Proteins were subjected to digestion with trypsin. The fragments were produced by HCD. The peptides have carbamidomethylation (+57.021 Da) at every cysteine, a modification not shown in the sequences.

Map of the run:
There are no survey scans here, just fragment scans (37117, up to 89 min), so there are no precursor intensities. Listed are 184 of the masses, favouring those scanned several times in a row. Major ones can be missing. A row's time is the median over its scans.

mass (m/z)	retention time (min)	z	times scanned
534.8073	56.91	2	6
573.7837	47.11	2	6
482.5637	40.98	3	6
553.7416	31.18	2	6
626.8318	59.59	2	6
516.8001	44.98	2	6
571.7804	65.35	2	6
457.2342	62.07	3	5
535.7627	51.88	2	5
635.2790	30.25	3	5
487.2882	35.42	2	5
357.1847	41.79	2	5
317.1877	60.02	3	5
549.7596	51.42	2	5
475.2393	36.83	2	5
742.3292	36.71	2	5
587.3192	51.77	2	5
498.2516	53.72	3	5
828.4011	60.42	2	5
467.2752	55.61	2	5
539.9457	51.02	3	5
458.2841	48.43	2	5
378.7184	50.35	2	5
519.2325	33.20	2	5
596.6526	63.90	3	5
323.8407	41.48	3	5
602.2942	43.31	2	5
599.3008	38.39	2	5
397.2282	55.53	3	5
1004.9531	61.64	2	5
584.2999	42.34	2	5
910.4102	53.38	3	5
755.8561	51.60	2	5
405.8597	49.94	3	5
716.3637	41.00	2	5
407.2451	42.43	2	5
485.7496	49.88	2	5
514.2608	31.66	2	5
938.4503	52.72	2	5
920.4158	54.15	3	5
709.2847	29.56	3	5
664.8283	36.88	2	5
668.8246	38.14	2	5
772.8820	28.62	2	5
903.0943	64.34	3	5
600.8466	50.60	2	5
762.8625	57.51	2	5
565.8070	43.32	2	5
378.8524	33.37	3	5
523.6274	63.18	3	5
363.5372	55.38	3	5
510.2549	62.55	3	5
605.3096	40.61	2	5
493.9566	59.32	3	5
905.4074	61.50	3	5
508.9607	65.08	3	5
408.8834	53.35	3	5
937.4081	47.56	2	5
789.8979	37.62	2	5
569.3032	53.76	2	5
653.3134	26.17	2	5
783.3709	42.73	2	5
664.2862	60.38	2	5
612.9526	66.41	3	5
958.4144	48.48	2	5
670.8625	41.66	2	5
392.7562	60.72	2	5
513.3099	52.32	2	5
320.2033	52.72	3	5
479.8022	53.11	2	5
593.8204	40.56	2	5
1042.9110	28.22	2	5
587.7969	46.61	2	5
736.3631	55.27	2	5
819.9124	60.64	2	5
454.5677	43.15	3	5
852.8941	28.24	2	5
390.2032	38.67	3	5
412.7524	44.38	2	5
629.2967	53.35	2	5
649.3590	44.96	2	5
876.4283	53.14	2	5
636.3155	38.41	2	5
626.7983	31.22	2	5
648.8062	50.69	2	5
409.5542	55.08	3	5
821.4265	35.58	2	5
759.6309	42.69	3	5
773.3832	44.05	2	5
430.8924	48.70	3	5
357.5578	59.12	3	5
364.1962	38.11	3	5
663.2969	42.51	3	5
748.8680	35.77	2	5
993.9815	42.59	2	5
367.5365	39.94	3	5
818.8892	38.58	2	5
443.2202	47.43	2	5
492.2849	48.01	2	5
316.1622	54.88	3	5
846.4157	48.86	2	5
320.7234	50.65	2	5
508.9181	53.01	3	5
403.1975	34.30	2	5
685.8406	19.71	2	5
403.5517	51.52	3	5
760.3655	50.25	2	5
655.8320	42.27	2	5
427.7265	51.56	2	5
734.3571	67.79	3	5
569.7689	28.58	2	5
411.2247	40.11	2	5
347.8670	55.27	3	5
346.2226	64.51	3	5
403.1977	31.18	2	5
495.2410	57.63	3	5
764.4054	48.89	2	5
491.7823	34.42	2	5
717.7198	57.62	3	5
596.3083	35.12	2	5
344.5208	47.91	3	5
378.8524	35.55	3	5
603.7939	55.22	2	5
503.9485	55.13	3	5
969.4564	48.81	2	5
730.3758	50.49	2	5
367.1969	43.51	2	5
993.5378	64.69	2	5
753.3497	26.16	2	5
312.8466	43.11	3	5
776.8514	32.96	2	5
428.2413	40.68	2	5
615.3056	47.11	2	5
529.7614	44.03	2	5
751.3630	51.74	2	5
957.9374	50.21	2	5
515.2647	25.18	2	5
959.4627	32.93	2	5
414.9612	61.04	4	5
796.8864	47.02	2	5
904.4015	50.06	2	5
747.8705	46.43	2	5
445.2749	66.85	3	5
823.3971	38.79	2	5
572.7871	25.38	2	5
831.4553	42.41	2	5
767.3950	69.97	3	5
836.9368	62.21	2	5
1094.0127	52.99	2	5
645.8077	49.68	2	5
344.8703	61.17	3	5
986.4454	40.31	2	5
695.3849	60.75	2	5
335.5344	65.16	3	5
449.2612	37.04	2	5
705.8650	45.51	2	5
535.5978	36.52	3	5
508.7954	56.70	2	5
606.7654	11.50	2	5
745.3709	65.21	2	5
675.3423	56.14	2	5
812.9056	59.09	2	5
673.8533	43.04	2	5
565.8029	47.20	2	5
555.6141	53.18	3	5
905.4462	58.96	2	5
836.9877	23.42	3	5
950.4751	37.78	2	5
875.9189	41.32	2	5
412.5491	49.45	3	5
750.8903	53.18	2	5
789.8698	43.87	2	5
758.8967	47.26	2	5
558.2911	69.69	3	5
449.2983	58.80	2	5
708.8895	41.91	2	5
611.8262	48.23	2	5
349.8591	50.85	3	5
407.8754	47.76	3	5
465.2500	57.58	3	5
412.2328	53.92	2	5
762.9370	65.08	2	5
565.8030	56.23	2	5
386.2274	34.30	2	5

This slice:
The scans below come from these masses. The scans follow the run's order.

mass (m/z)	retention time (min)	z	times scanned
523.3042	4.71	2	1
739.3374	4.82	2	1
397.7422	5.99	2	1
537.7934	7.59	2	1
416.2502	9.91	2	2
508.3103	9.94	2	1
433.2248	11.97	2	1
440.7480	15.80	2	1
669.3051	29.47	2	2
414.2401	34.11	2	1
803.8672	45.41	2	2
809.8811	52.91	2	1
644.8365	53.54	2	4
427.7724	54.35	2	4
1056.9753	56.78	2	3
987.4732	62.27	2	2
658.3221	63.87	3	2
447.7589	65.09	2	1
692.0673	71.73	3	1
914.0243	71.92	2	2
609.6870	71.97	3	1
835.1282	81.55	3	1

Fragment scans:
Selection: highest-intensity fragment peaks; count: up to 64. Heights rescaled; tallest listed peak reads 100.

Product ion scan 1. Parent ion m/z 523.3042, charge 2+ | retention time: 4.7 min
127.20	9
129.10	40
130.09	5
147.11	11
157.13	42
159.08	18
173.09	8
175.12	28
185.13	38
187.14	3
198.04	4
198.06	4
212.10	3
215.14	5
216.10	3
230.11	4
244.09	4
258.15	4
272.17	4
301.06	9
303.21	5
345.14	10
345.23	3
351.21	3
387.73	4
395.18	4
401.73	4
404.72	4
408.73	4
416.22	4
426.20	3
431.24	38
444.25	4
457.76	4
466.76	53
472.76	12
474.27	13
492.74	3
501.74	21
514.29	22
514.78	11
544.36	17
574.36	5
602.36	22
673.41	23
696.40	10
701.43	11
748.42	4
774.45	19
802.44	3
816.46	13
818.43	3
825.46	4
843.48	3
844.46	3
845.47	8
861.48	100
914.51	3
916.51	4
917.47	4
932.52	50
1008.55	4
Sequence: IASTEQLKR
Probability correct: 99%
Fragment ions:
127.20	9 = ?
129.10	40 = ?
130.09	5 = ?
147.11	11 = ?
157.13	42 = a2
159.08	18 = internal AS
173.09	8 = ?
175.12	28 = y1
185.13	38 = b2
187.14	3 = ?
198.04	4 = ?
198.06	4 = ?
212.10	3 = ?
215.14	5 = ?
216.10	3 = ?
230.11	4 = ?
244.09	4 = ?
258.15	4 = ?
272.17	4 = ?
301.06	9 = ?
303.21	5 = y2
345.14	10 = ?
345.23	3 = ?
351.21	3 = ?
387.73	4 = y6(2+)
395.18	4 = ?
401.73	4 = ?
404.72	4 = ?
408.73	4 = ?
416.22	4 = ?
426.20	3 = ?
431.24	38 = y7(2+)
444.25	4 = ?
457.76	4 = y8-18(2+)
466.76	53 = y8(2+)
472.76	12 = ?
474.27	13 = ?
492.74	3 = ?
501.74	21 = ?
514.29	22 = ?
514.78	11 = ?
544.36	17 = y4
574.36	5 = ?
602.36	22 = ?
673.41	23 = y5
696.40	10 = ?
701.43	11 = ?
748.42	4 = ?
774.45	19 = y6
802.44	3 = ?
816.46	13 = ?
818.43	3 = ?
825.46	4 = ?
843.48	3 = y7-18
844.46	3 = y7-17
845.47	8 = ?
861.48	100 = y7
914.51	3 = y8-18
916.51	4 = ?
917.47	4 = ?
932.52	50 = y8
1008.55	4 = ?

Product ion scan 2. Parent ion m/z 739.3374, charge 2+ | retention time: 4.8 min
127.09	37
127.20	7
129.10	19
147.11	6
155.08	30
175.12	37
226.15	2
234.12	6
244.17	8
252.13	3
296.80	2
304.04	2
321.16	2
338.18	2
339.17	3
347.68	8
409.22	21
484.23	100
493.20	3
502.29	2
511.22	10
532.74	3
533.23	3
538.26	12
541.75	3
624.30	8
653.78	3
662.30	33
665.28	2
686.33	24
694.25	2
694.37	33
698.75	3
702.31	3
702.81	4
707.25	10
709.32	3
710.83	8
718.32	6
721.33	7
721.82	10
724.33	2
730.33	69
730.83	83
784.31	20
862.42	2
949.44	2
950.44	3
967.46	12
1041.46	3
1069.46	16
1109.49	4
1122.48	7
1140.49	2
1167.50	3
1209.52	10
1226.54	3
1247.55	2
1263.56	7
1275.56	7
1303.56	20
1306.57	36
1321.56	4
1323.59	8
Sequence: GPPSGDSADREAYR
Probability correct: 99%
Fragment ions:
127.09	37 = a2
127.20	7 = ?
129.10	19 = ?
147.11	6 = ?
155.08	30 = b2
175.12	37 = y1
226.15	2 = ?
234.12	6 = b3-18
244.17	8 = ?
252.13	3 = b3
296.80	2 = ?
304.04	2 = ?
321.16	2 = b4-18
338.18	2 = y2
339.17	3 = b4
347.68	8 = ?
409.22	21 = y3
484.23	100 = y8(2+)
493.20	3 = b6-18
502.29	2 = ?
511.22	10 = b6
532.74	3 = y9-18(2+)
533.23	3 = y9-17(2+)
538.26	12 = y4
541.75	3 = y9(2+)
624.30	8 = ?
653.78	3 = y12-17(2+)
662.30	33 = y12(2+)
665.28	2 = ?
686.33	24 = ?
694.25	2 = ?
694.37	33 = y5
698.75	3 = ?
702.31	3 = y13-17(2+)
702.81	4 = y13-17(2+) 13C
707.25	10 = ?
709.32	3 = ?
710.83	8 = y13(2+)
718.32	6 = ?
721.33	7 = ?
721.82	10 = ?
724.33	2 = ?
730.33	69 = parent-18(2+)
730.83	83 = parent-17(2+)
784.31	20 = b9
862.42	2 = y7-18
949.44	2 = y8-18
950.44	3 = y8-17
967.46	12 = y8
1041.46	3 = a11
1069.46	16 = b11
1109.49	4 = ?
1122.48	7 = b12-18
1140.49	2 = b12
1167.50	3 = ?
1209.52	10 = y11-17
1226.54	3 = y11
1247.55	2 = ?
1263.56	7 = ?
1275.56	7 = a13
1303.56	20 = b13
1306.57	36 = y12-17
1321.56	4 = ?
1323.59	8 = y12

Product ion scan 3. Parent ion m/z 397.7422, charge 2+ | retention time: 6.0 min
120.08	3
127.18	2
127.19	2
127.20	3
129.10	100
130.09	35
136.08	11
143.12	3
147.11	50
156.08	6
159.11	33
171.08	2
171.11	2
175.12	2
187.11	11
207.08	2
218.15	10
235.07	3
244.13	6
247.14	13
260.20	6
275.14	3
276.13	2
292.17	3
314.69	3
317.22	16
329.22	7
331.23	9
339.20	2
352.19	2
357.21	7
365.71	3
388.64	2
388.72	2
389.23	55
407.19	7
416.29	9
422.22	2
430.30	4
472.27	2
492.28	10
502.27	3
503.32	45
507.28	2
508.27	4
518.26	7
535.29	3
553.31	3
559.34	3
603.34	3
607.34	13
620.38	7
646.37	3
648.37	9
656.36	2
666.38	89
Sequence: KYSVGIK
Probability correct: 99%
Fragment ions:
120.08	3 = ?
127.18	2 = ?
127.19	2 = ?
127.20	3 = ?
129.10	100 = y1-18
130.09	35 = y1-17
136.08	11 = Y immonium
143.12	3 = internal GI-28
147.11	50 = y1
156.08	6 = ?
159.11	33 = internal SV-28
171.08	2 = ?
171.11	2 = internal GI
175.12	2 = ?
187.11	11 = internal SV
207.08	2 = ?
218.15	10 = ?
235.07	3 = ?
244.13	6 = internal SVG
247.14	13 = ?
260.20	6 = y2
275.14	3 = b2-17
276.13	2 = ?
292.17	3 = b2
314.69	3 = ?
317.22	16 = y3
329.22	7 = ?
331.23	9 = ?
339.20	2 = ?
352.19	2 = ?
357.21	7 = internal SVGI
365.71	3 = ?
388.64	2 = ?
388.72	2 = ?
389.23	55 = parent-17(2+)
407.19	7 = internal YSVG
416.29	9 = y4
422.22	2 = ?
430.30	4 = ?
472.27	2 = ?
492.28	10 = ?
502.27	3 = ?
503.32	45 = y5
507.28	2 = ?
508.27	4 = ?
518.26	7 = b5-17
535.29	3 = b5
553.31	3 = ?
559.34	3 = ?
603.34	3 = ?
607.34	13 = ?
620.38	7 = a6
646.37	3 = ?
648.37	9 = b6
656.36	2 = ?
666.38	89 = y6
Further peaks fit a co-eluting peptide: M(ox)SEVIAK/2 at m/z 397.21, with y2 218.15, b2 235.07, y3 331.23, y4 430.30, y5 559.34, y6 646.37

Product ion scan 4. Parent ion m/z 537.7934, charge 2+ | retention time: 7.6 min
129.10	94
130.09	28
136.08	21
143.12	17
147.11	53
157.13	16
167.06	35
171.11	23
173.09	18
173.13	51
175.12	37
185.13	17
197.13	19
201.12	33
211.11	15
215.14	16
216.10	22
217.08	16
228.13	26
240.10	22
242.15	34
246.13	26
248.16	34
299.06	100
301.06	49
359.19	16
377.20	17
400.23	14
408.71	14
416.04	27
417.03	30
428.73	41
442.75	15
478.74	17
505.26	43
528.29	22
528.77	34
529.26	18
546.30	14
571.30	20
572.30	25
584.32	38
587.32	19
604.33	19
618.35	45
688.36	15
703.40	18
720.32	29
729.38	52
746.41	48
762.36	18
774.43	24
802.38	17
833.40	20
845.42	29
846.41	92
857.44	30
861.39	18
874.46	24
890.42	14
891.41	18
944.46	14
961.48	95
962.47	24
Sequence: LSQQLQETK
Probability correct: 99%
Fragment ions:
129.10	94 = y1-18
130.09	28 = y1-17
136.08	21 = ?
143.12	17 = ?
147.11	53 = y1
157.13	16 = ?
167.06	35 = ?
171.11	23 = ?
173.09	18 = ?
173.13	51 = a2
175.12	37 = ?
185.13	17 = ?
197.13	19 = ?
201.12	33 = b2
211.11	15 = ?
215.14	16 = ?
216.10	22 = ?
217.08	16 = ?
228.13	26 = ?
240.10	22 = ?
242.15	34 = ?
246.13	26 = ?
248.16	34 = y2
299.06	100 = ?
301.06	49 = ?
359.19	16 = y3-18
377.20	17 = y3
400.23	14 = ?
408.71	14 = ?
416.04	27 = ?
417.03	30 = ?
428.73	41 = y7-18(2+)
442.75	15 = ?
478.74	17 = ?
505.26	43 = y4
528.29	22 = ?
528.77	34 = ?
529.26	18 = ?
546.30	14 = ?
571.30	20 = ?
572.30	25 = ?
584.32	38 = ?
587.32	19 = ?
604.33	19 = ?
618.35	45 = y5
688.36	15 = ?
703.40	18 = ?
720.32	29 = ?
729.38	52 = y6-17
746.41	48 = y6
762.36	18 = ?
774.43	24 = ?
802.38	17 = ?
833.40	20 = ?
845.42	29 = ?
846.41	92 = ?
857.44	30 = y7-17
861.39	18 = ?
874.46	24 = y7
890.42	14 = ?
891.41	18 = ?
944.46	14 = y8-17
961.48	95 = y8
962.47	24 = ?

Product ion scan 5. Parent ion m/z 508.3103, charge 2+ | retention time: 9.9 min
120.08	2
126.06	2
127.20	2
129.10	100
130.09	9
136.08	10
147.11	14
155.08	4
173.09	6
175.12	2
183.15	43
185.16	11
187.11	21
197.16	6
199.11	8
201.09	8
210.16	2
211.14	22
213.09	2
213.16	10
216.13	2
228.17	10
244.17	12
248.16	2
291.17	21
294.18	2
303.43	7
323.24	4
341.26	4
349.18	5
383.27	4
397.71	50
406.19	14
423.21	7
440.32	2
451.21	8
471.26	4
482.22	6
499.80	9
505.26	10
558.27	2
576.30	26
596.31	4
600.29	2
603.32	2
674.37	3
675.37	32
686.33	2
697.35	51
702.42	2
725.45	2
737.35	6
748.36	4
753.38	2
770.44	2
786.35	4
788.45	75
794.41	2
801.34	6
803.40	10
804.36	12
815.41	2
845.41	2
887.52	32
Sequence: KVLVAVDGSK
Probability correct: 99%
Fragment ions:
120.08	2 = ?
126.06	2 = ?
127.20	2 = ?
129.10	100 = y1-18
130.09	9 = y1-17
136.08	10 = ?
147.11	14 = y1
155.08	4 = ?
173.09	6 = ?
175.12	2 = ?
183.15	43 = ?
185.16	11 = ?
187.11	21 = ?
197.16	6 = ?
199.11	8 = ?
201.09	8 = ?
210.16	2 = b2-18
211.14	22 = b2-17
213.09	2 = ?
213.16	10 = ?
216.13	2 = y2-18
228.17	10 = b2
244.17	12 = ?
248.16	2 = ?
291.17	21 = y3
294.18	2 = ?
303.43	7 = ?
323.24	4 = b3-18
341.26	4 = ?
349.18	5 = ?
383.27	4 = internal VLVA
397.71	50 = ?
406.19	14 = y4
423.21	7 = ?
440.32	2 = b4
451.21	8 = ?
471.26	4 = ?
482.22	6 = ?
499.80	9 = parent-17(2+)
505.26	10 = y5
558.27	2 = ?
576.30	26 = y6
596.31	4 = ?
600.29	2 = ?
603.32	2 = ?
674.37	3 = ?
675.37	32 = y7
686.33	2 = ?
697.35	51 = ?
702.42	2 = ?
725.45	2 = b7
737.35	6 = ?
748.36	4 = ?
753.38	2 = ?
770.44	2 = y8-18
786.35	4 = ?
788.45	75 = y8
794.41	2 = ?
801.34	6 = ?
803.40	10 = ?
804.36	12 = ?
815.41	2 = ?
845.41	2 = ?
887.52	32 = y9

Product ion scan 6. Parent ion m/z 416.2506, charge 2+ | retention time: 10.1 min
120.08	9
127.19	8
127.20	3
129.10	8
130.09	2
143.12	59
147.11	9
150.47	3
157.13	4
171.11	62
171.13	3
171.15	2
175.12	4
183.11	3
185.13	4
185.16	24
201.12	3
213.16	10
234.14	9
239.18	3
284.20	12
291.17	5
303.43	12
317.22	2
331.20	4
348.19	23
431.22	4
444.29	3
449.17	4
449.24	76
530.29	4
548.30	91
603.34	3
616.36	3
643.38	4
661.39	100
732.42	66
Sequence: VAIVTGGSK
Probability correct: 98%
Fragment ions:
120.08	9 = ?
127.19	8 = ?
127.20	3 = ?
129.10	8 = y1-18
130.09	2 = y1-17
143.12	59 = a2
147.11	9 = y1
150.47	3 = ?
157.13	4 = internal AI-28
171.11	62 = b2
171.13	3 = ?
171.15	2 = ?
175.12	4 = ?
183.11	3 = internal VT-18
185.13	4 = internal AI
185.16	24 = internal IV-28
201.12	3 = internal VT
213.16	10 = internal IV
234.14	9 = y2
239.18	3 = ?
284.20	12 = b3
291.17	5 = y3
303.43	12 = ?
317.22	2 = ?
331.20	4 = y7(2+)
348.19	23 = y4
431.22	4 = y5-18
444.29	3 = ?
449.17	4 = ?
449.24	76 = y5
530.29	4 = y6-18
548.30	91 = y6
603.34	3 = ?
616.36	3 = ?
643.38	4 = y7-18
661.39	100 = y7
732.42	66 = y8

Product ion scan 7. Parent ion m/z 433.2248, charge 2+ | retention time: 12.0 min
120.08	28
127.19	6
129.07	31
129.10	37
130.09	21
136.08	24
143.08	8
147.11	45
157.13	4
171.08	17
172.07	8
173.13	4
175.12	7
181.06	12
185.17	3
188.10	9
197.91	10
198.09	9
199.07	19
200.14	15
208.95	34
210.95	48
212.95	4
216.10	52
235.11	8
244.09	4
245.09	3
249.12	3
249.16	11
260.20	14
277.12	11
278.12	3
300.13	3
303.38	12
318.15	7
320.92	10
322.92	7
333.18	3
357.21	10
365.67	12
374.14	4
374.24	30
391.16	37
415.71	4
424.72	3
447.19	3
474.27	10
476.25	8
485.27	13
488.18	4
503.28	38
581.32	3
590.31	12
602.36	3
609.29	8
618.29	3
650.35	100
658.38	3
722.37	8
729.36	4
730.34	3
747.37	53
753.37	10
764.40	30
Sequence: TNFENIK
Probability correct: 99%
Fragment ions:
120.08	28 = F immonium
127.19	6 = ?
129.07	31 = ?
129.10	37 = y1-18
130.09	21 = y1-17
136.08	24 = ?
143.08	8 = ?
147.11	45 = y1
157.13	4 = ?
171.08	17 = ?
172.07	8 = ?
173.13	4 = ?
175.12	7 = ?
181.06	12 = ?
185.17	3 = ?
188.10	9 = a2
197.91	10 = ?
198.09	9 = b2-18
199.07	19 = b2-17
200.14	15 = ?
208.95	34 = ?
210.95	48 = ?
212.95	4 = ?
216.10	52 = b2
235.11	8 = ?
244.09	4 = internal EN
245.09	3 = ?
249.12	3 = internal FE-28
249.16	11 = ?
260.20	14 = y2
277.12	11 = internal FE
278.12	3 = ?
300.13	3 = ?
303.38	12 = ?
318.15	7 = ?
320.92	10 = ?
322.92	7 = ?
333.18	3 = ?
357.21	10 = y3-17
365.67	12 = ?
374.14	4 = ?
374.24	30 = y3
391.16	37 = internal NFE
415.71	4 = ?
424.72	3 = ?
447.19	3 = ?
474.27	10 = ?
476.25	8 = ?
485.27	13 = y4-18
488.18	4 = ?
503.28	38 = y4
581.32	3 = ?
590.31	12 = ?
602.36	3 = ?
609.29	8 = ?
618.29	3 = ?
650.35	100 = y5
658.38	3 = ?
722.37	8 = ?
729.36	4 = ?
730.34	3 = ?
747.37	53 = y6-17
753.37	10 = ?
764.40	30 = y6

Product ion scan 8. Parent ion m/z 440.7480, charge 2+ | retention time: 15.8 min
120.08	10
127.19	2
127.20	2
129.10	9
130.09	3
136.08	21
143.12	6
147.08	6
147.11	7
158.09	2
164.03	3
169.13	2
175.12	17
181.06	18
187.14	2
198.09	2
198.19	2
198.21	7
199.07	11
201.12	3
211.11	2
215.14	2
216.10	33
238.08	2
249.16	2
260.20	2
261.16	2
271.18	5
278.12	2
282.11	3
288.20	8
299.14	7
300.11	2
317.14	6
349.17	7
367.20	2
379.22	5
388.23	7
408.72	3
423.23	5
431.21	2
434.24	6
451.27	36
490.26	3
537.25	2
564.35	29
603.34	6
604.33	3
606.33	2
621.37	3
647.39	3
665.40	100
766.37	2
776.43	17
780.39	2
Sequence: SQTIYLR
Probability correct: 99%
Fragment ions:
120.08	10 = ?
127.19	2 = ?
127.20	2 = ?
129.10	9 = ?
130.09	3 = ?
136.08	21 = Y immonium
143.12	6 = ?
147.08	6 = ?
147.11	7 = ?
158.09	2 = y1-17
164.03	3 = ?
169.13	2 = ?
175.12	17 = y1
181.06	18 = ?
187.14	2 = internal TI-28
198.09	2 = b2-18
198.19	2 = ?
198.21	7 = ?
199.07	11 = b2-17
201.12	3 = ?
211.11	2 = ?
215.14	2 = internal TI
216.10	33 = b2
238.08	2 = ?
249.16	2 = ?
260.20	2 = ?
261.16	2 = ?
271.18	5 = y2-17
278.12	2 = ?
282.11	3 = ?
288.20	8 = y2
299.14	7 = b3-18
300.11	2 = ?
317.14	6 = b3
349.17	7 = ?
367.20	2 = ?
379.22	5 = ?
388.23	7 = y6-18(2+)
408.72	3 = ?
423.23	5 = ?
431.21	2 = ?
434.24	6 = y3-17
451.27	36 = y3
490.26	3 = ?
537.25	2 = ?
564.35	29 = y4
603.34	6 = ?
604.33	3 = ?
606.33	2 = ?
621.37	3 = ?
647.39	3 = y5-18
665.40	100 = y5
766.37	2 = ?
776.43	17 = y6-17
780.39	2 = ?

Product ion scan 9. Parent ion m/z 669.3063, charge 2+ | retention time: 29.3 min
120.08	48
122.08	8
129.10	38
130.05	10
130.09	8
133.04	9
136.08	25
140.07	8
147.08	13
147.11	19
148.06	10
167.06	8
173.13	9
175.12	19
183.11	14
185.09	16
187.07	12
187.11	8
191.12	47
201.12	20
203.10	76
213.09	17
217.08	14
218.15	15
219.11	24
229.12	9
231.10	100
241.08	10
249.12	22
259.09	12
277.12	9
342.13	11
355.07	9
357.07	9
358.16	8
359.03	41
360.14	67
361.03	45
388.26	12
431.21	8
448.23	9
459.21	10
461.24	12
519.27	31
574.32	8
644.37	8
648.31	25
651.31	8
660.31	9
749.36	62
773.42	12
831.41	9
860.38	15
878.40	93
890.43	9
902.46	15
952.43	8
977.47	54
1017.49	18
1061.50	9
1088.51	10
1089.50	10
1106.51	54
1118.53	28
Sequence: TEEVETEACLR with an M+1 precursor
Probability correct: 99%
Fragment ions:
120.08	48 = ?
122.08	8 = ?
129.10	38 = ?
130.05	10 = ?
130.09	8 = ?
133.04	9 = C(cam) immonium
136.08	25 = ?
140.07	8 = ?
147.08	13 = ?
147.11	19 = ?
148.06	10 = ?
167.06	8 = ?
173.13	9 = ?
175.12	19 = y1
183.11	14 = ?
185.09	16 = ?
187.07	12 = ?
187.11	8 = ?
191.12	47 = ?
201.12	20 = internal EV-28
203.10	76 = a2
213.09	17 = b2-18
217.08	14 = ?
218.15	15 = ?
219.11	24 = ?
229.12	9 = internal EV
231.10	100 = b2
241.08	10 = internal EE-18
249.12	22 = ?
259.09	12 = internal EE
277.12	9 = ?
342.13	11 = b3-18
355.07	9 = ?
357.07	9 = ?
358.16	8 = internal EEV
359.03	41 = ?
360.14	67 = b3
361.03	45 = ?
388.26	12 = ?
431.21	8 = y3-17
448.23	9 = y3
459.21	10 = b4
461.24	12 = ?
519.27	31 = y4
574.32	8 = ?
644.37	8 = ?
648.31	25 = y5
651.31	8 = ?
660.31	9 = ?
749.36	62 = y6
773.42	12 = ?
831.41	9 = ?
860.38	15 = ?
878.40	93 = y7
890.43	9 = ?
902.46	15 = ?
952.43	8 = ?
977.47	54 = y8
1017.49	18 = ?
1061.50	9 = ?
1088.51	10 = y9-18
1089.50	10 = y9-17
1106.51	54 = y9
1118.53	28 = ?

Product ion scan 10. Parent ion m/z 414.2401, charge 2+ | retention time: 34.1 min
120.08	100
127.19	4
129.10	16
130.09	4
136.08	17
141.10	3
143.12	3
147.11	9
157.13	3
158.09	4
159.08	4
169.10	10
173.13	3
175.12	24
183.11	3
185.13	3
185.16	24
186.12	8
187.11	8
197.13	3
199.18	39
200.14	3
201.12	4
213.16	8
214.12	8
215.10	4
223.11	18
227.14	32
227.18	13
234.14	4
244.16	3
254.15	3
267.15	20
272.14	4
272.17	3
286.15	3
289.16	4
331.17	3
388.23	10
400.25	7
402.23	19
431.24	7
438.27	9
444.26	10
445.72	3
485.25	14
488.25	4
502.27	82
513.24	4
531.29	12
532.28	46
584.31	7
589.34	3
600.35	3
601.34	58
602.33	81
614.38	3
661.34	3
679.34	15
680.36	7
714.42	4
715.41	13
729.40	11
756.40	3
Sequence: (ac)-ALVNVNR
Probability correct: 99%
Fragment ions:
120.08	100 = ?
127.19	4 = ?
129.10	16 = ?
130.09	4 = ?
136.08	17 = ?
141.10	3 = ?
143.12	3 = ?
147.11	9 = ?
157.13	3 = ?
158.09	4 = y1-17
159.08	4 = ?
169.10	10 = ?
173.13	3 = ?
175.12	24 = y1
183.11	3 = ?
185.13	3 = ?
185.16	24 = ?
186.12	8 = ?
187.11	8 = ?
197.13	3 = ?
199.18	39 = ?
200.14	3 = ?
201.12	4 = ?
213.16	8 = ?
214.12	8 = ?
215.10	4 = ?
223.11	18 = ?
227.14	32 = b2
227.18	13 = ?
234.14	4 = ?
244.16	3 = ?
254.15	3 = ?
267.15	20 = ?
272.14	4 = y2-17
272.17	3 = ?
286.15	3 = ?
289.16	4 = y2
331.17	3 = ?
388.23	10 = y3
400.25	7 = ?
402.23	19 = ?
431.24	7 = ?
438.27	9 = ?
444.26	10 = ?
445.72	3 = ?
485.25	14 = y4-17
488.25	4 = ?
502.27	82 = y4
513.24	4 = ?
531.29	12 = ?
532.28	46 = ?
584.31	7 = y5-17
589.34	3 = ?
600.35	3 = ?
601.34	58 = y5
602.33	81 = ?
614.38	3 = ?
661.34	3 = ?
679.34	15 = ?
680.36	7 = ?
714.42	4 = y6
715.41	13 = ?
729.40	11 = ?
756.40	3 = ?

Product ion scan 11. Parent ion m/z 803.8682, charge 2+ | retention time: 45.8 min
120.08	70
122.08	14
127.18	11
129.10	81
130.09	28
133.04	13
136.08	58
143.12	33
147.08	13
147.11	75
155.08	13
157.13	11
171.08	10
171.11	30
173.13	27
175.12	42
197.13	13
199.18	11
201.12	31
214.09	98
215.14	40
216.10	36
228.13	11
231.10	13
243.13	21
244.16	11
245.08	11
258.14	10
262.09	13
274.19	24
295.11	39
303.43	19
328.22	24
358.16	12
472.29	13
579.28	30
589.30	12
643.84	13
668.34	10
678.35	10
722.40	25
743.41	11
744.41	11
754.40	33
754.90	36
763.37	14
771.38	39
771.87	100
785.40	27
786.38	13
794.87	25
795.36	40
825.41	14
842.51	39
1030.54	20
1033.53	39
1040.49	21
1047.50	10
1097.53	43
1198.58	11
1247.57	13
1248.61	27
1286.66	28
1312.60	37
Sequence: FM(ox)NTGSQFVM(ox)EGVK
Probability correct: 99%
Fragment ions:
120.08	70 = F immonium
122.08	14 = ?
127.18	11 = ?
129.10	81 = y1-18
130.09	28 = y1-17
133.04	13 = ?
136.08	58 = ?
143.12	33 = ?
147.08	13 = ?
147.11	75 = y1
155.08	13 = ?
157.13	11 = ?
171.08	10 = ?
171.11	30 = ?
173.13	27 = ?
175.12	42 = ?
197.13	13 = ?
199.18	11 = ?
201.12	31 = ?
214.09	98 = ?
215.14	40 = ?
216.10	36 = ?
228.13	11 = ?
231.10	13 = ?
243.13	21 = ?
244.16	11 = ?
245.08	11 = ?
258.14	10 = ?
262.09	13 = ?
274.19	24 = ?
295.11	39 = b2
303.43	19 = ?
328.22	24 = ?
358.16	12 = ?
472.29	13 = ?
579.28	30 = y5
589.30	12 = ?
643.84	13 = ?
668.34	10 = ?
678.35	10 = y6
722.40	25 = ?
743.41	11 = ?
744.41	11 = ?
754.40	33 = ?
754.90	36 = ?
763.37	14 = ?
771.38	39 = ?
771.87	100 = ?
785.40	27 = ?
786.38	13 = ?
794.87	25 = parent-18(2+)
795.36	40 = parent-17(2+)
825.41	14 = y7
842.51	39 = ?
1030.54	20 = ?
1033.53	39 = y10-64
1040.49	21 = y9
1047.50	10 = ?
1097.53	43 = y10
1198.58	11 = y11
1247.57	13 = ?
1248.61	27 = ?
1286.66	28 = ?
1312.60	37 = y12

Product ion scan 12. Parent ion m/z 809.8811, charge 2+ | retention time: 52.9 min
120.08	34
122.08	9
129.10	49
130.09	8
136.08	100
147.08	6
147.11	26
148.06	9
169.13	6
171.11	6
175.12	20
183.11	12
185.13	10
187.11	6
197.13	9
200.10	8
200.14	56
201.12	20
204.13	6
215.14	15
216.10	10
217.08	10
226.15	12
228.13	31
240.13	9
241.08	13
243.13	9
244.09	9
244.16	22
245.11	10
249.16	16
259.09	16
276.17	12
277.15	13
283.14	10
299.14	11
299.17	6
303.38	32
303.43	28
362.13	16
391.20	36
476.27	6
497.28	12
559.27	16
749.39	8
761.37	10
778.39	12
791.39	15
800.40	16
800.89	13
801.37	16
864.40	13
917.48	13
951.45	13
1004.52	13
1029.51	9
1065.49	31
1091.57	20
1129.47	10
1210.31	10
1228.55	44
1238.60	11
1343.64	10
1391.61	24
Sequence: NLYYNSDCIESIK
Probability correct: 90%
Fragment ions:
120.08	34 = ?
122.08	9 = ?
129.10	49 = y1-18
130.09	8 = y1-17
136.08	100 = Y immonium
147.08	6 = ?
147.11	26 = y1
148.06	9 = ?
169.13	6 = ?
171.11	6 = ?
175.12	20 = ?
183.11	12 = ?
185.13	10 = ?
187.11	6 = ?
197.13	9 = ?
200.10	8 = ?
200.14	56 = a2
201.12	20 = ?
204.13	6 = ?
215.14	15 = ?
216.10	10 = ?
217.08	10 = ?
226.15	12 = ?
228.13	31 = b2
240.13	9 = ?
241.08	13 = ?
243.13	9 = ?
244.09	9 = ?
244.16	22 = ?
245.11	10 = ?
249.16	16 = ?
259.09	16 = ?
276.17	12 = ?
277.15	13 = ?
283.14	10 = ?
299.14	11 = ?
299.17	6 = ?
303.38	32 = ?
303.43	28 = ?
362.13	16 = ?
391.20	36 = b3
476.27	6 = y4
497.28	12 = ?
559.27	16 = ?
749.39	8 = y6
761.37	10 = ?
778.39	12 = ?
791.39	15 = ?
800.40	16 = ?
800.89	13 = ?
801.37	16 = ?
864.40	13 = y7
917.48	13 = ?
951.45	13 = y8
1004.52	13 = ?
1029.51	9 = ?
1065.49	31 = y9
1091.57	20 = ?
1129.47	10 = ?
1210.31	10 = ?
1228.55	44 = y10
1238.60	11 = ?
1343.64	10 = ?
1391.61	24 = y11

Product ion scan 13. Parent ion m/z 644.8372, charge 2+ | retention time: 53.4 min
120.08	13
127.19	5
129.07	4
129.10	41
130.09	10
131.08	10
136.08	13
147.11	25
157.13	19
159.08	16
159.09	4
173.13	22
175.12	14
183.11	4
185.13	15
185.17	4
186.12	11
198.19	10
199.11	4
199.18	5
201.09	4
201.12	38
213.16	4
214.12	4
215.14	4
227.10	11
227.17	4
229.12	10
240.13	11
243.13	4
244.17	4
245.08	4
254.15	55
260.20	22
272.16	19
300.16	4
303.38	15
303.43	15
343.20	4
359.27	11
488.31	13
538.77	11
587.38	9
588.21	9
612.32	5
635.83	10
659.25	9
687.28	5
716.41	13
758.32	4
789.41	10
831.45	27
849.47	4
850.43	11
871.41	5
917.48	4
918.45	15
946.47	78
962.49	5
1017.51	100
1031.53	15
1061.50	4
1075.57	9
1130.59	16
Sequence: ASLADDEVEVLK
Probability correct: 99%
Fragment ions:
120.08	13 = ?
127.19	5 = ?
129.07	4 = ?
129.10	41 = y1-18
130.09	10 = y1-17
131.08	10 = a2
136.08	13 = ?
147.11	25 = y1
157.13	19 = internal LA-28
159.08	16 = b2
159.09	4 = ?
173.13	22 = internal SL-28
175.12	14 = ?
183.11	4 = internal SL-18
185.13	15 = internal LA
185.17	4 = internal VL-28
186.12	11 = ?
198.19	10 = ?
199.11	4 = ?
199.18	5 = ?
201.09	4 = ?
201.12	38 = internal SL
213.16	4 = internal VL
214.12	4 = ?
215.14	4 = ?
227.10	11 = ?
227.17	4 = ?
229.12	10 = internal EV
240.13	11 = ?
243.13	4 = ?
244.17	4 = a3
245.08	4 = internal DE
254.15	55 = b3-18
260.20	22 = y2
272.16	19 = b3
300.16	4 = internal LAD
303.38	15 = ?
303.43	15 = ?
343.20	4 = b4
359.27	11 = y3
488.31	13 = y4
538.77	11 = ?
587.38	9 = y5
588.21	9 = ?
612.32	5 = ?
635.83	10 = parent-18(2+)
659.25	9 = ?
687.28	5 = ?
716.41	13 = y6
758.32	4 = ?
789.41	10 = ?
831.45	27 = y7
849.47	4 = ?
850.43	11 = ?
871.41	5 = ?
917.48	4 = ?
918.45	15 = ?
946.47	78 = y8
962.49	5 = ?
1017.51	100 = y9
1031.53	15 = ?
1061.50	4 = ?
1075.57	9 = ?
1130.59	16 = y10

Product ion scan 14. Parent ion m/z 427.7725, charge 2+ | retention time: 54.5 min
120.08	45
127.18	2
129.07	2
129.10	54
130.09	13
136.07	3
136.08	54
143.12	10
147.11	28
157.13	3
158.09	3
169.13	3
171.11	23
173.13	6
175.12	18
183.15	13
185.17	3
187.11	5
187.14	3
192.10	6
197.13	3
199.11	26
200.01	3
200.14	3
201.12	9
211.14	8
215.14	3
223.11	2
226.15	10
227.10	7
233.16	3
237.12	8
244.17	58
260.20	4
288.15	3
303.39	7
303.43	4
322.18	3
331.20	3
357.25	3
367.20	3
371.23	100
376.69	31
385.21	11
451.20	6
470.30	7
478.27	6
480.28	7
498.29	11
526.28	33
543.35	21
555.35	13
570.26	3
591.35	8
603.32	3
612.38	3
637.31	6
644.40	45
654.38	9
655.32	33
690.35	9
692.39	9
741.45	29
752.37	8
Sequence: LPTSVLPK
Probability correct: 99%
Fragment ions:
120.08	45 = ?
127.18	2 = ?
129.07	2 = ?
129.10	54 = y1-18
130.09	13 = y1-17
136.07	3 = ?
136.08	54 = ?
143.12	10 = ?
147.11	28 = y1
157.13	3 = ?
158.09	3 = ?
169.13	3 = ?
171.11	23 = ?
173.13	6 = ?
175.12	18 = ?
183.15	13 = a2
185.17	3 = ?
187.11	5 = ?
187.14	3 = ?
192.10	6 = ?
197.13	3 = ?
199.11	26 = ?
200.01	3 = ?
200.14	3 = ?
201.12	9 = ?
211.14	8 = b2
215.14	3 = ?
223.11	2 = ?
226.15	10 = y2-18
227.10	7 = ?
233.16	3 = ?
237.12	8 = ?
244.17	58 = y2
260.20	4 = ?
288.15	3 = internal TSV
303.39	7 = ?
303.43	4 = ?
322.18	3 = ?
331.20	3 = ?
357.25	3 = y3
367.20	3 = ?
371.23	100 = y7(2+)
376.69	31 = ?
385.21	11 = internal PTSV
451.20	6 = ?
470.30	7 = a5
478.27	6 = ?
480.28	7 = b5-18
498.29	11 = b5
526.28	33 = ?
543.35	21 = y5
555.35	13 = ?
570.26	3 = ?
591.35	8 = ?
603.32	3 = ?
612.38	3 = ?
637.31	6 = ?
644.40	45 = y6
654.38	9 = ?
655.32	33 = ?
690.35	9 = ?
692.39	9 = ?
741.45	29 = y7
752.37	8 = ?

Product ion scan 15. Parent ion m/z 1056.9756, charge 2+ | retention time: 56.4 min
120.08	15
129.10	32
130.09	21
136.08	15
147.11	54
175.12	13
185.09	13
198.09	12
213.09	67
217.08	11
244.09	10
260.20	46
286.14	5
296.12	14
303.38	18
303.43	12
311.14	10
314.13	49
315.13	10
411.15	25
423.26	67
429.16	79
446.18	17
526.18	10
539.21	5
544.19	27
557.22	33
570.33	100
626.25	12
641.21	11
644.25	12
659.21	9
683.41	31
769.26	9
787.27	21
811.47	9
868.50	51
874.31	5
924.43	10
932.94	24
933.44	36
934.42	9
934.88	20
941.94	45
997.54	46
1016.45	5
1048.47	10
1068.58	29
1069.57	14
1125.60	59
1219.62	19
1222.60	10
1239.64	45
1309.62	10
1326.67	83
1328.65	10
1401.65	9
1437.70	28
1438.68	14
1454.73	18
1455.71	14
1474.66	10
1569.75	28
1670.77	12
Sequence: DDPDTDQSNGAEGQIFYLK
Probability correct: 99%
Fragment ions:
120.08	15 = F immonium
129.10	32 = y1-18
130.09	21 = y1-17
136.08	15 = Y immonium
147.11	54 = y1
175.12	13 = ?
185.09	13 = internal DP-28
198.09	12 = ?
213.09	67 = internal DP
217.08	11 = internal DT
244.09	10 = internal DQ
260.20	46 = y2
286.14	5 = ?
296.12	14 = internal PDT-18
303.38	18 = ?
303.43	12 = ?
311.14	10 = internal FY
314.13	49 = internal PDT
315.13	10 = internal EGQ
411.15	25 = ?
423.26	67 = y3
429.16	79 = internal DPDT
446.18	17 = ?
526.18	10 = b5-18
539.21	5 = ?
544.19	27 = b5
557.22	33 = ?
570.33	100 = y4
626.25	12 = ?
641.21	11 = b6-18
644.25	12 = internal PDTDQS
659.21	9 = b6
683.41	31 = y5
769.26	9 = b7-18
787.27	21 = b7
811.47	9 = y6
868.50	51 = y7
874.31	5 = b8
924.43	10 = ?
932.94	24 = y17-18(2+)
933.44	36 = y17-17(2+)
934.42	9 = ?
934.88	20 = ?
941.94	45 = y17(2+)
997.54	46 = y8
1016.45	5 = ?
1048.47	10 = parent-17(2+)
1068.58	29 = y9
1069.57	14 = ?
1125.60	59 = y10
1219.62	19 = ?
1222.60	10 = y11-17
1239.64	45 = y11
1309.62	10 = y12-17
1326.67	83 = y12
1328.65	10 = ?
1401.65	9 = ?
1437.70	28 = y13-17
1438.68	14 = ?
1454.73	18 = y13
1455.71	14 = ?
1474.66	10 = ?
1569.75	28 = y14
1670.77	12 = y15

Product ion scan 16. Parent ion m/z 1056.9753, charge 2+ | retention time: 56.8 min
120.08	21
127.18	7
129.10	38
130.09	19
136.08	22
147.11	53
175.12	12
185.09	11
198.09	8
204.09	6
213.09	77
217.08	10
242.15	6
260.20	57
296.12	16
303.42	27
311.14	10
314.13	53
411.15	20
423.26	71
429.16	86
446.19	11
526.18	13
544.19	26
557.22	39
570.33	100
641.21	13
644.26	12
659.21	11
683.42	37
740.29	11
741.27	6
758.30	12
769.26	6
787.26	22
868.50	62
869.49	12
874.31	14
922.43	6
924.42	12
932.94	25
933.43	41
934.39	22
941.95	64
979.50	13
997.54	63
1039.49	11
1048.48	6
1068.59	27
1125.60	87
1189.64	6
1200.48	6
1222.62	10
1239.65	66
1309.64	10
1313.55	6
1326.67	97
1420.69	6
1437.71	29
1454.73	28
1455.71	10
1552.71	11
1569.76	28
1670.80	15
Same precursor as scan 15 and at about the same time. Recurring here: scan 15's y9, y10, y11, y12, y13, y14, y15 and y17(2+).
Sequence: DDPDTDQSNGAEGQIFYLK
Probability correct: 99%
Fragment ions:
120.08	21 = F immonium
127.18	7 = ?
129.10	38 = y1-18
130.09	19 = y1-17
136.08	22 = Y immonium
147.11	53 = y1
175.12	12 = ?
185.09	11 = internal DP-28
198.09	8 = ?
204.09	6 = ?
213.09	77 = internal DP
217.08	10 = internal DT
242.15	6 = internal QI
260.20	57 = y2
296.12	16 = internal PDT-18
303.42	27 = ?
311.14	10 = internal FY
314.13	53 = internal PDT
411.15	20 = ?
423.26	71 = y3
429.16	86 = internal DPDT
446.19	11 = ?
526.18	13 = b5-18
544.19	26 = b5
557.22	39 = internal PDTDQ
570.33	100 = y4
641.21	13 = b6-18
644.26	12 = internal PDTDQS
659.21	11 = b6
683.42	37 = y5
740.29	11 = ?
741.27	6 = ?
758.30	12 = ?
769.26	6 = b7-18
787.26	22 = b7
868.50	62 = y7
869.49	12 = ?
874.31	14 = b8
922.43	6 = ?
924.42	12 = ?
932.94	25 = y17-18(2+)
933.43	41 = y17-17(2+)
934.39	22 = ?
941.95	64 = y17(2+)
979.50	13 = ?
997.54	63 = y8
1039.49	11 = ?
1048.48	6 = ?
1068.59	27 = y9
1125.60	87 = y10
1189.64	6 = ?
1200.48	6 = ?
1222.62	10 = y11-17
1239.65	66 = y11
1309.64	10 = y12-17
1313.55	6 = ?
1326.67	97 = y12
1420.69	6 = ?
1437.71	29 = y13-17
1454.73	28 = y13
1455.71	10 = ?
1552.71	11 = y14-17
1569.76	28 = y14
1670.80	15 = y15

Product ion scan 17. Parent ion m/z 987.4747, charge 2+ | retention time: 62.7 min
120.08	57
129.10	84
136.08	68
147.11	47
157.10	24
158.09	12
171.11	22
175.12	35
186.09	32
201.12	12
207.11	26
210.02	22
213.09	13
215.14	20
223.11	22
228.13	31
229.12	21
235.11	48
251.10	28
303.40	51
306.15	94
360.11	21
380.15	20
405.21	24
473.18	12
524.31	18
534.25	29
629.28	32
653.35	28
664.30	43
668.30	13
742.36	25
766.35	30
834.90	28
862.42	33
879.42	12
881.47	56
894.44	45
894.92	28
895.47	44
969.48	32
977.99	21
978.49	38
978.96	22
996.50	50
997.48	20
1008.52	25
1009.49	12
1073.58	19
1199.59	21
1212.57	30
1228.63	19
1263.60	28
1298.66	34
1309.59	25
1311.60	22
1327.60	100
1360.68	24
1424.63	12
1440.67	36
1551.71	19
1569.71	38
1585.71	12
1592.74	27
Sequence: SFAVEIDTDN(deam)GKEFATTK
Probability correct: 99%
Fragment ions:
120.08	57 = F immonium
129.10	84 = y1-18
136.08	68 = ?
147.11	47 = y1
157.10	24 = ?
158.09	12 = ?
171.11	22 = internal AV
175.12	35 = ?
186.09	32 = ?
201.12	12 = internal VE-28
207.11	26 = a2
210.02	22 = ?
213.09	13 = ?
215.14	20 = ?
223.11	22 = ?
228.13	31 = ?
229.12	21 = internal VE
235.11	48 = b2
251.10	28 = ?
303.40	51 = ?
306.15	94 = b3
360.11	21 = ?
380.15	20 = ?
405.21	24 = b4
473.18	12 = ?
524.31	18 = ?
534.25	29 = b5
629.28	32 = ?
653.35	28 = ?
664.30	43 = y12(2+)
668.30	13 = ?
742.36	25 = ?
766.35	30 = ?
834.90	28 = y15(2+)
862.42	33 = ?
879.42	12 = ?
881.47	56 = y8
894.44	45 = ?
894.92	28 = ?
895.47	44 = ?
969.48	32 = ?
977.99	21 = ?
978.49	38 = y9-18
978.96	22 = parent-17(2+)
996.50	50 = y9
997.48	20 = ?
1008.52	25 = ?
1009.49	12 = ?
1073.58	19 = ?
1199.59	21 = ?
1212.57	30 = y11
1228.63	19 = ?
1263.60	28 = ?
1298.66	34 = ?
1309.59	25 = y12-18
1311.60	22 = ?
1327.60	100 = y12
1360.68	24 = ?
1424.63	12 = ?
1440.67	36 = y13
1551.71	19 = y14-18
1569.71	38 = y14
1585.71	12 = ?
1592.74	27 = ?

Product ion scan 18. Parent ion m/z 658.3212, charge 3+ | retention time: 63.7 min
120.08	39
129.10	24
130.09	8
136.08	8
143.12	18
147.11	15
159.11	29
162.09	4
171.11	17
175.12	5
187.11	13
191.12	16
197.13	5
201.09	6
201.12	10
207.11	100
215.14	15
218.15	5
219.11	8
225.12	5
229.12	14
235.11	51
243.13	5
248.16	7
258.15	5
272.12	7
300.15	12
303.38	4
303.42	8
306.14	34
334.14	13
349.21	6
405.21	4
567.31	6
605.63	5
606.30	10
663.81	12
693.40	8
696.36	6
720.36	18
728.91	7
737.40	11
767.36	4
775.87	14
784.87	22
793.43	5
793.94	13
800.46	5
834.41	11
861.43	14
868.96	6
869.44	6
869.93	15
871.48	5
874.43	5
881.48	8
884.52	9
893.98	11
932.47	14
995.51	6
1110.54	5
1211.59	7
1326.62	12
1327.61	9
Against scan 17, the neutral mass is about 0.99 Da lighter. The peaks in common include scan 17's b2, b3, b4, y1 and y8. Moved by the same mass, divided by the ion's charge: scan 17's y9 to 995.51, y11 to 1211.59, y12 to 1326.62, y12(2+) to 663.81, y15(2+) to 834.41.
Sequence: SFAVEIDTDNGKEFATTK
Probability correct: 99%
Fragment ions:
120.08	39 = F immonium
129.10	24 = y1-18
130.09	8 = y1-17
136.08	8 = ?
143.12	18 = internal AV-28
147.11	15 = y1
159.11	29 = ?
162.09	4 = ?
171.11	17 = internal AV
175.12	5 = ?
187.11	13 = ?
191.12	16 = internal FA-28
197.13	5 = ?
201.09	6 = ?
201.12	10 = internal VE-28
207.11	100 = a2
215.14	15 = internal EI-28
218.15	5 = ?
219.11	8 = internal FA
225.12	5 = internal EI-18
229.12	14 = internal VE
235.11	51 = b2
243.13	5 = internal EI
248.16	7 = y2
258.15	5 = internal KE
272.12	7 = ?
300.15	12 = internal AVE
303.38	4 = ?
303.42	8 = ?
306.14	34 = b3
334.14	13 = ?
349.21	6 = y3
405.21	4 = b4
567.31	6 = y5
605.63	5 = ?
606.30	10 = y11(2+)
663.81	12 = y12(2+)
693.40	8 = ?
696.36	6 = y6
720.36	18 = y13(2+)
728.91	7 = ?
737.40	11 = ?
767.36	4 = ?
775.87	14 = y14-18(2+)
784.87	22 = y14(2+)
793.43	5 = ?
793.94	13 = ?
800.46	5 = ?
834.41	11 = y15(2+)
861.43	14 = ?
868.96	6 = ?
869.44	6 = ?
869.93	15 = y16(2+)
871.48	5 = ?
874.43	5 = ?
881.48	8 = y8
884.52	9 = ?
893.98	11 = ?
932.47	14 = ?
995.51	6 = y9
1110.54	5 = y10
1211.59	7 = y11
1326.62	12 = y12
1327.61	9 = ?

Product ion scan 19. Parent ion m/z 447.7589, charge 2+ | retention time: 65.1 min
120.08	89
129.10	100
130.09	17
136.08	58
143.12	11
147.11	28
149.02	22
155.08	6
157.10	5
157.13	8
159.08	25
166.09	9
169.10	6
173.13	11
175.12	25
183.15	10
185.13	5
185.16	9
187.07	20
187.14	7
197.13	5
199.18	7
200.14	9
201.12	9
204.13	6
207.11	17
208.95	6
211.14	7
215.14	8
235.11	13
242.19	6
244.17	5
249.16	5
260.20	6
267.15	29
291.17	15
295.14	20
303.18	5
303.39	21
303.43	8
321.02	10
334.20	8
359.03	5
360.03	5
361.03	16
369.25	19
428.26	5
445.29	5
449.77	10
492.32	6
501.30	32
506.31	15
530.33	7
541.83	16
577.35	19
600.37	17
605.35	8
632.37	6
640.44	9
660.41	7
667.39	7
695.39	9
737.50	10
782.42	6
Sequence: FFVPLSGK
Probability correct: 80%
Fragment ions:
120.08	89 = F immonium
129.10	100 = y1-18
130.09	17 = y1-17
136.08	58 = ?
143.12	11 = ?
147.11	28 = y1
149.02	22 = ?
155.08	6 = ?
157.10	5 = ?
157.13	8 = ?
159.08	25 = ?
166.09	9 = ?
169.10	6 = ?
173.13	11 = ?
175.12	25 = ?
183.15	10 = ?
185.13	5 = ?
185.16	9 = ?
187.07	20 = ?
187.14	7 = ?
197.13	5 = ?
199.18	7 = ?
200.14	9 = ?
201.12	9 = ?
204.13	6 = y2
207.11	17 = ?
208.95	6 = ?
211.14	7 = ?
215.14	8 = ?
235.11	13 = ?
242.19	6 = ?
244.17	5 = ?
249.16	5 = ?
260.20	6 = ?
267.15	29 = a2
291.17	15 = y3
295.14	20 = b2
303.18	5 = ?
303.39	21 = ?
303.43	8 = ?
321.02	10 = ?
334.20	8 = ?
359.03	5 = ?
360.03	5 = ?
361.03	16 = ?
369.25	19 = ?
428.26	5 = ?
445.29	5 = ?
449.77	10 = ?
492.32	6 = ?
501.30	32 = y5
506.31	15 = ?
530.33	7 = ?
541.83	16 = ?
577.35	19 = ?
600.37	17 = y6
605.35	8 = ?
632.37	6 = ?
640.44	9 = ?
660.41	7 = ?
667.39	7 = ?
695.39	9 = ?
737.50	10 = ?
782.42	6 = ?

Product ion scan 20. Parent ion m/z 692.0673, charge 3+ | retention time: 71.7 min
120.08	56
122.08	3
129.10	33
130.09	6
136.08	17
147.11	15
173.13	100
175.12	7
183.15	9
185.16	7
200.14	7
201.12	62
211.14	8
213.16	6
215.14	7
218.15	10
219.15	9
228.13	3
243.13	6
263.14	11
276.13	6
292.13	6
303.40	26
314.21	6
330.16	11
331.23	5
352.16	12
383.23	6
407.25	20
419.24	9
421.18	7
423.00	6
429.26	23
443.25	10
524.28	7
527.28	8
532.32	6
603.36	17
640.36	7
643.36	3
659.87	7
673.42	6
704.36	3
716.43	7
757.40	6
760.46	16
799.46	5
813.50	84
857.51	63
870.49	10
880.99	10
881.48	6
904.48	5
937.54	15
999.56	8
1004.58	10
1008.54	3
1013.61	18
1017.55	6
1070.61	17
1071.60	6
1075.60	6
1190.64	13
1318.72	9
Sequence: TVISLEIKDAFPSTQLIAK
Probability correct: 99%
Fragment ions:
120.08	56 = F immonium
122.08	3 = ?
129.10	33 = y1-18
130.09	6 = y1-17
136.08	17 = ?
147.11	15 = y1
173.13	100 = a2
175.12	7 = ?
183.15	9 = ?
185.16	7 = internal VI-28
200.14	7 = y2-18
201.12	62 = b2
211.14	8 = ?
213.16	6 = internal VI
215.14	7 = internal LE-28
218.15	10 = y2
219.15	9 = ?
228.13	3 = ?
243.13	6 = internal LE
263.14	11 = ?
276.13	6 = ?
292.13	6 = ?
303.40	26 = ?
314.21	6 = b3
330.16	11 = internal SLE
331.23	5 = y3
352.16	12 = ?
383.23	6 = b4-18
407.25	20 = ?
419.24	9 = ?
421.18	7 = ?
423.00	6 = ?
429.26	23 = y8(2+)
443.25	10 = internal ISLE
524.28	7 = ?
527.28	8 = internal PSTQL
532.32	6 = ?
603.36	17 = ?
640.36	7 = internal PSTQLI
643.36	3 = b6
659.87	7 = y12(2+)
673.42	6 = y6
704.36	3 = ?
716.43	7 = ?
757.40	6 = ?
760.46	16 = y7
799.46	5 = ?
813.50	84 = ?
857.51	63 = y8
870.49	10 = ?
880.99	10 = y16(2+)
881.48	6 = ?
904.48	5 = ?
937.54	15 = y17(2+)
999.56	8 = b9
1004.58	10 = y9
1008.54	3 = ?
1013.61	18 = ?
1017.55	6 = ?
1070.61	17 = b10
1071.60	6 = ?
1075.60	6 = y10
1190.64	13 = y11
1318.72	9 = y12

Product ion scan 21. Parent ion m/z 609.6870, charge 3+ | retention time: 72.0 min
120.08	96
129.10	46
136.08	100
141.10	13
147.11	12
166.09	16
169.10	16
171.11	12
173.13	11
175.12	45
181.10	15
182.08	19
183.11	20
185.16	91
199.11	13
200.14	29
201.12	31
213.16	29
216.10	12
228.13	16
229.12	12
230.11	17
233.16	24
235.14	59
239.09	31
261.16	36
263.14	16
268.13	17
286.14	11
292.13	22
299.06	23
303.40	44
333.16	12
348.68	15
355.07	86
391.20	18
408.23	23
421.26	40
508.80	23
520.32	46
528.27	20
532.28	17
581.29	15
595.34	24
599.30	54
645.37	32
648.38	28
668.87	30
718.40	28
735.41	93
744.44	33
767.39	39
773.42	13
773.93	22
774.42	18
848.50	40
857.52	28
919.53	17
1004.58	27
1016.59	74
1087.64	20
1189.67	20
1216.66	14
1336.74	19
Sequence: VIPTSLEAPALSQVFVR
Probability correct: 99%
Fragment ions:
120.08	96 = F immonium
129.10	46 = ?
136.08	100 = ?
141.10	13 = ?
147.11	12 = ?
166.09	16 = ?
169.10	16 = ?
171.11	12 = ?
173.13	11 = ?
175.12	45 = y1
181.10	15 = ?
182.08	19 = ?
183.11	20 = ?
185.16	91 = a2
199.11	13 = ?
200.14	29 = ?
201.12	31 = ?
213.16	29 = b2
216.10	12 = ?
228.13	16 = ?
229.12	12 = ?
230.11	17 = ?
233.16	24 = ?
235.14	59 = ?
239.09	31 = ?
261.16	36 = ?
263.14	16 = ?
268.13	17 = internal PTS-18
286.14	11 = internal PTS
292.13	22 = ?
299.06	23 = ?
303.40	44 = ?
333.16	12 = ?
348.68	15 = ?
355.07	86 = ?
391.20	18 = ?
408.23	23 = ?
421.26	40 = y3
508.80	23 = y9(2+)
520.32	46 = y4
528.27	20 = internal PTSLE
532.28	17 = ?
581.29	15 = ?
595.34	24 = ?
599.30	54 = internal PTSLEA
645.37	32 = ?
648.38	28 = y5
668.87	30 = ?
718.40	28 = ?
735.41	93 = y6
744.44	33 = ?
767.39	39 = ?
773.42	13 = ?
773.93	22 = ?
774.42	18 = ?
848.50	40 = y7
857.52	28 = ?
919.53	17 = y8
1004.58	27 = ?
1016.59	74 = y9
1087.64	20 = ?
1189.67	20 = ?
1216.66	14 = y11
1336.74	19 = ?

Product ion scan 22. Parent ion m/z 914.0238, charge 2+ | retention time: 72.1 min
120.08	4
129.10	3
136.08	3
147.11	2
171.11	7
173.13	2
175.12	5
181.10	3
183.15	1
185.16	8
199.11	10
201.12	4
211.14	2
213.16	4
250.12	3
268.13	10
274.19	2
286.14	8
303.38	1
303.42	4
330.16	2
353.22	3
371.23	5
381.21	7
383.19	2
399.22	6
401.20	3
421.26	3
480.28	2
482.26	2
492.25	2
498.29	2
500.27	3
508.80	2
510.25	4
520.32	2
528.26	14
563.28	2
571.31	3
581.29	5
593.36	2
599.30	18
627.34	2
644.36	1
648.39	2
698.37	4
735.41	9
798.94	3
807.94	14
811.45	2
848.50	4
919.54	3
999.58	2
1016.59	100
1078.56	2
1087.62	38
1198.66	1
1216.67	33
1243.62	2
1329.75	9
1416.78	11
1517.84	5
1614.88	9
The same neutral mass as scan 21, at another charge and at about the same time. The peaks in common include that scan's y4, y5, y6, y7, y8, y9, y9(2+) and y11.
Sequence: VIPTSLEAPALSQVFVR
Probability correct: 99%
Fragment ions:
120.08	4 = F immonium
129.10	3 = ?
136.08	3 = ?
147.11	2 = ?
171.11	7 = internal PT-28
173.13	2 = internal SL-28
175.12	5 = y1
181.10	3 = internal PT-18
183.15	1 = internal IP-28
185.16	8 = a2
199.11	10 = internal PT
201.12	4 = internal SL
211.14	2 = internal IP
213.16	4 = b2
250.12	3 = ?
268.13	10 = internal PTS-18
274.19	2 = y2
286.14	8 = internal PTS
303.38	1 = ?
303.42	4 = ?
330.16	2 = internal SLE
353.22	3 = internal APAL
371.23	5 = ?
381.21	7 = ?
383.19	2 = ?
399.22	6 = internal IPTS
401.20	3 = internal SLEA
421.26	3 = y3
480.28	2 = b5-18
482.26	2 = ?
492.25	2 = ?
498.29	2 = b5
500.27	3 = ?
508.80	2 = y9(2+)
510.25	4 = ?
520.32	2 = y4
528.26	14 = internal PTSLE
563.28	2 = ?
571.31	3 = ?
581.29	5 = ?
593.36	2 = b6-18
599.30	18 = internal PTSLEA
627.34	2 = ?
644.36	1 = ?
648.39	2 = y5
698.37	4 = ?
735.41	9 = y6
798.94	3 = y15-18(2+)
807.94	14 = y15(2+)
811.45	2 = b8
848.50	4 = y7
919.54	3 = y8
999.58	2 = ?
1016.59	100 = y9
1078.56	2 = ?
1087.62	38 = y10
1198.66	1 = y11-18
1216.67	33 = y11
1243.62	2 = ?
1329.75	9 = y12
1416.78	11 = y13
1517.84	5 = y14
1614.88	9 = y15

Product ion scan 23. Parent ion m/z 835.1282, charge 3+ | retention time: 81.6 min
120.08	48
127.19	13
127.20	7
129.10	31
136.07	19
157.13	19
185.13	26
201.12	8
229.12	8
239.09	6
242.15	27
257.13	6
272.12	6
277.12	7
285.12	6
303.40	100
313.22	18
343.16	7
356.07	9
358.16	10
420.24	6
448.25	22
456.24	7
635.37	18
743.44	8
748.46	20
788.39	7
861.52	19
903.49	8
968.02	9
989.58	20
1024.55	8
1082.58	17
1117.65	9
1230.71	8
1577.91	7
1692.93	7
Sequence: no peptide assigned

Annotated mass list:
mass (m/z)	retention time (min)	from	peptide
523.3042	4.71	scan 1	IASTEQLKR
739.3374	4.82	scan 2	GPPSGDSADREAYR
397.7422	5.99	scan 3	KYSVGIK
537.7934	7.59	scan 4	LSQQLQETK
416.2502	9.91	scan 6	VAIVTGGSK
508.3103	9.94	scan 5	KVLVAVDGSK
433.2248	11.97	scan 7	TNFENIK
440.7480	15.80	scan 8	SQTIYLR
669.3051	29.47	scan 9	TEEVETEACLR with an M+1 precursor
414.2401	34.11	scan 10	(ac)-ALVNVNR
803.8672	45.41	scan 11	FM(ox)NTGSQFVM(ox)EGVK
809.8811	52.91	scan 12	NLYYNSDCIESIK
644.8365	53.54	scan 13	ASLADDEVEVLK
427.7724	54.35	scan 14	LPTSVLPK
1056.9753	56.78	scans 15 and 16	DDPDTDQSNGAEGQIFYLK
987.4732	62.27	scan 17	SFAVEIDTDN(deam)GKEFATTK
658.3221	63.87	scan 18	SFAVEIDTDNGKEFATTK
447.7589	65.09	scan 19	FFVPLSGK (uncertain)
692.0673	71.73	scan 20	TVISLEIKDAFPSTQLIAK
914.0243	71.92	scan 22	VIPTSLEAPALSQVFVR
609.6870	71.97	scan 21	VIPTSLEAPALSQVFVR
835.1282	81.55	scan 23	unassigned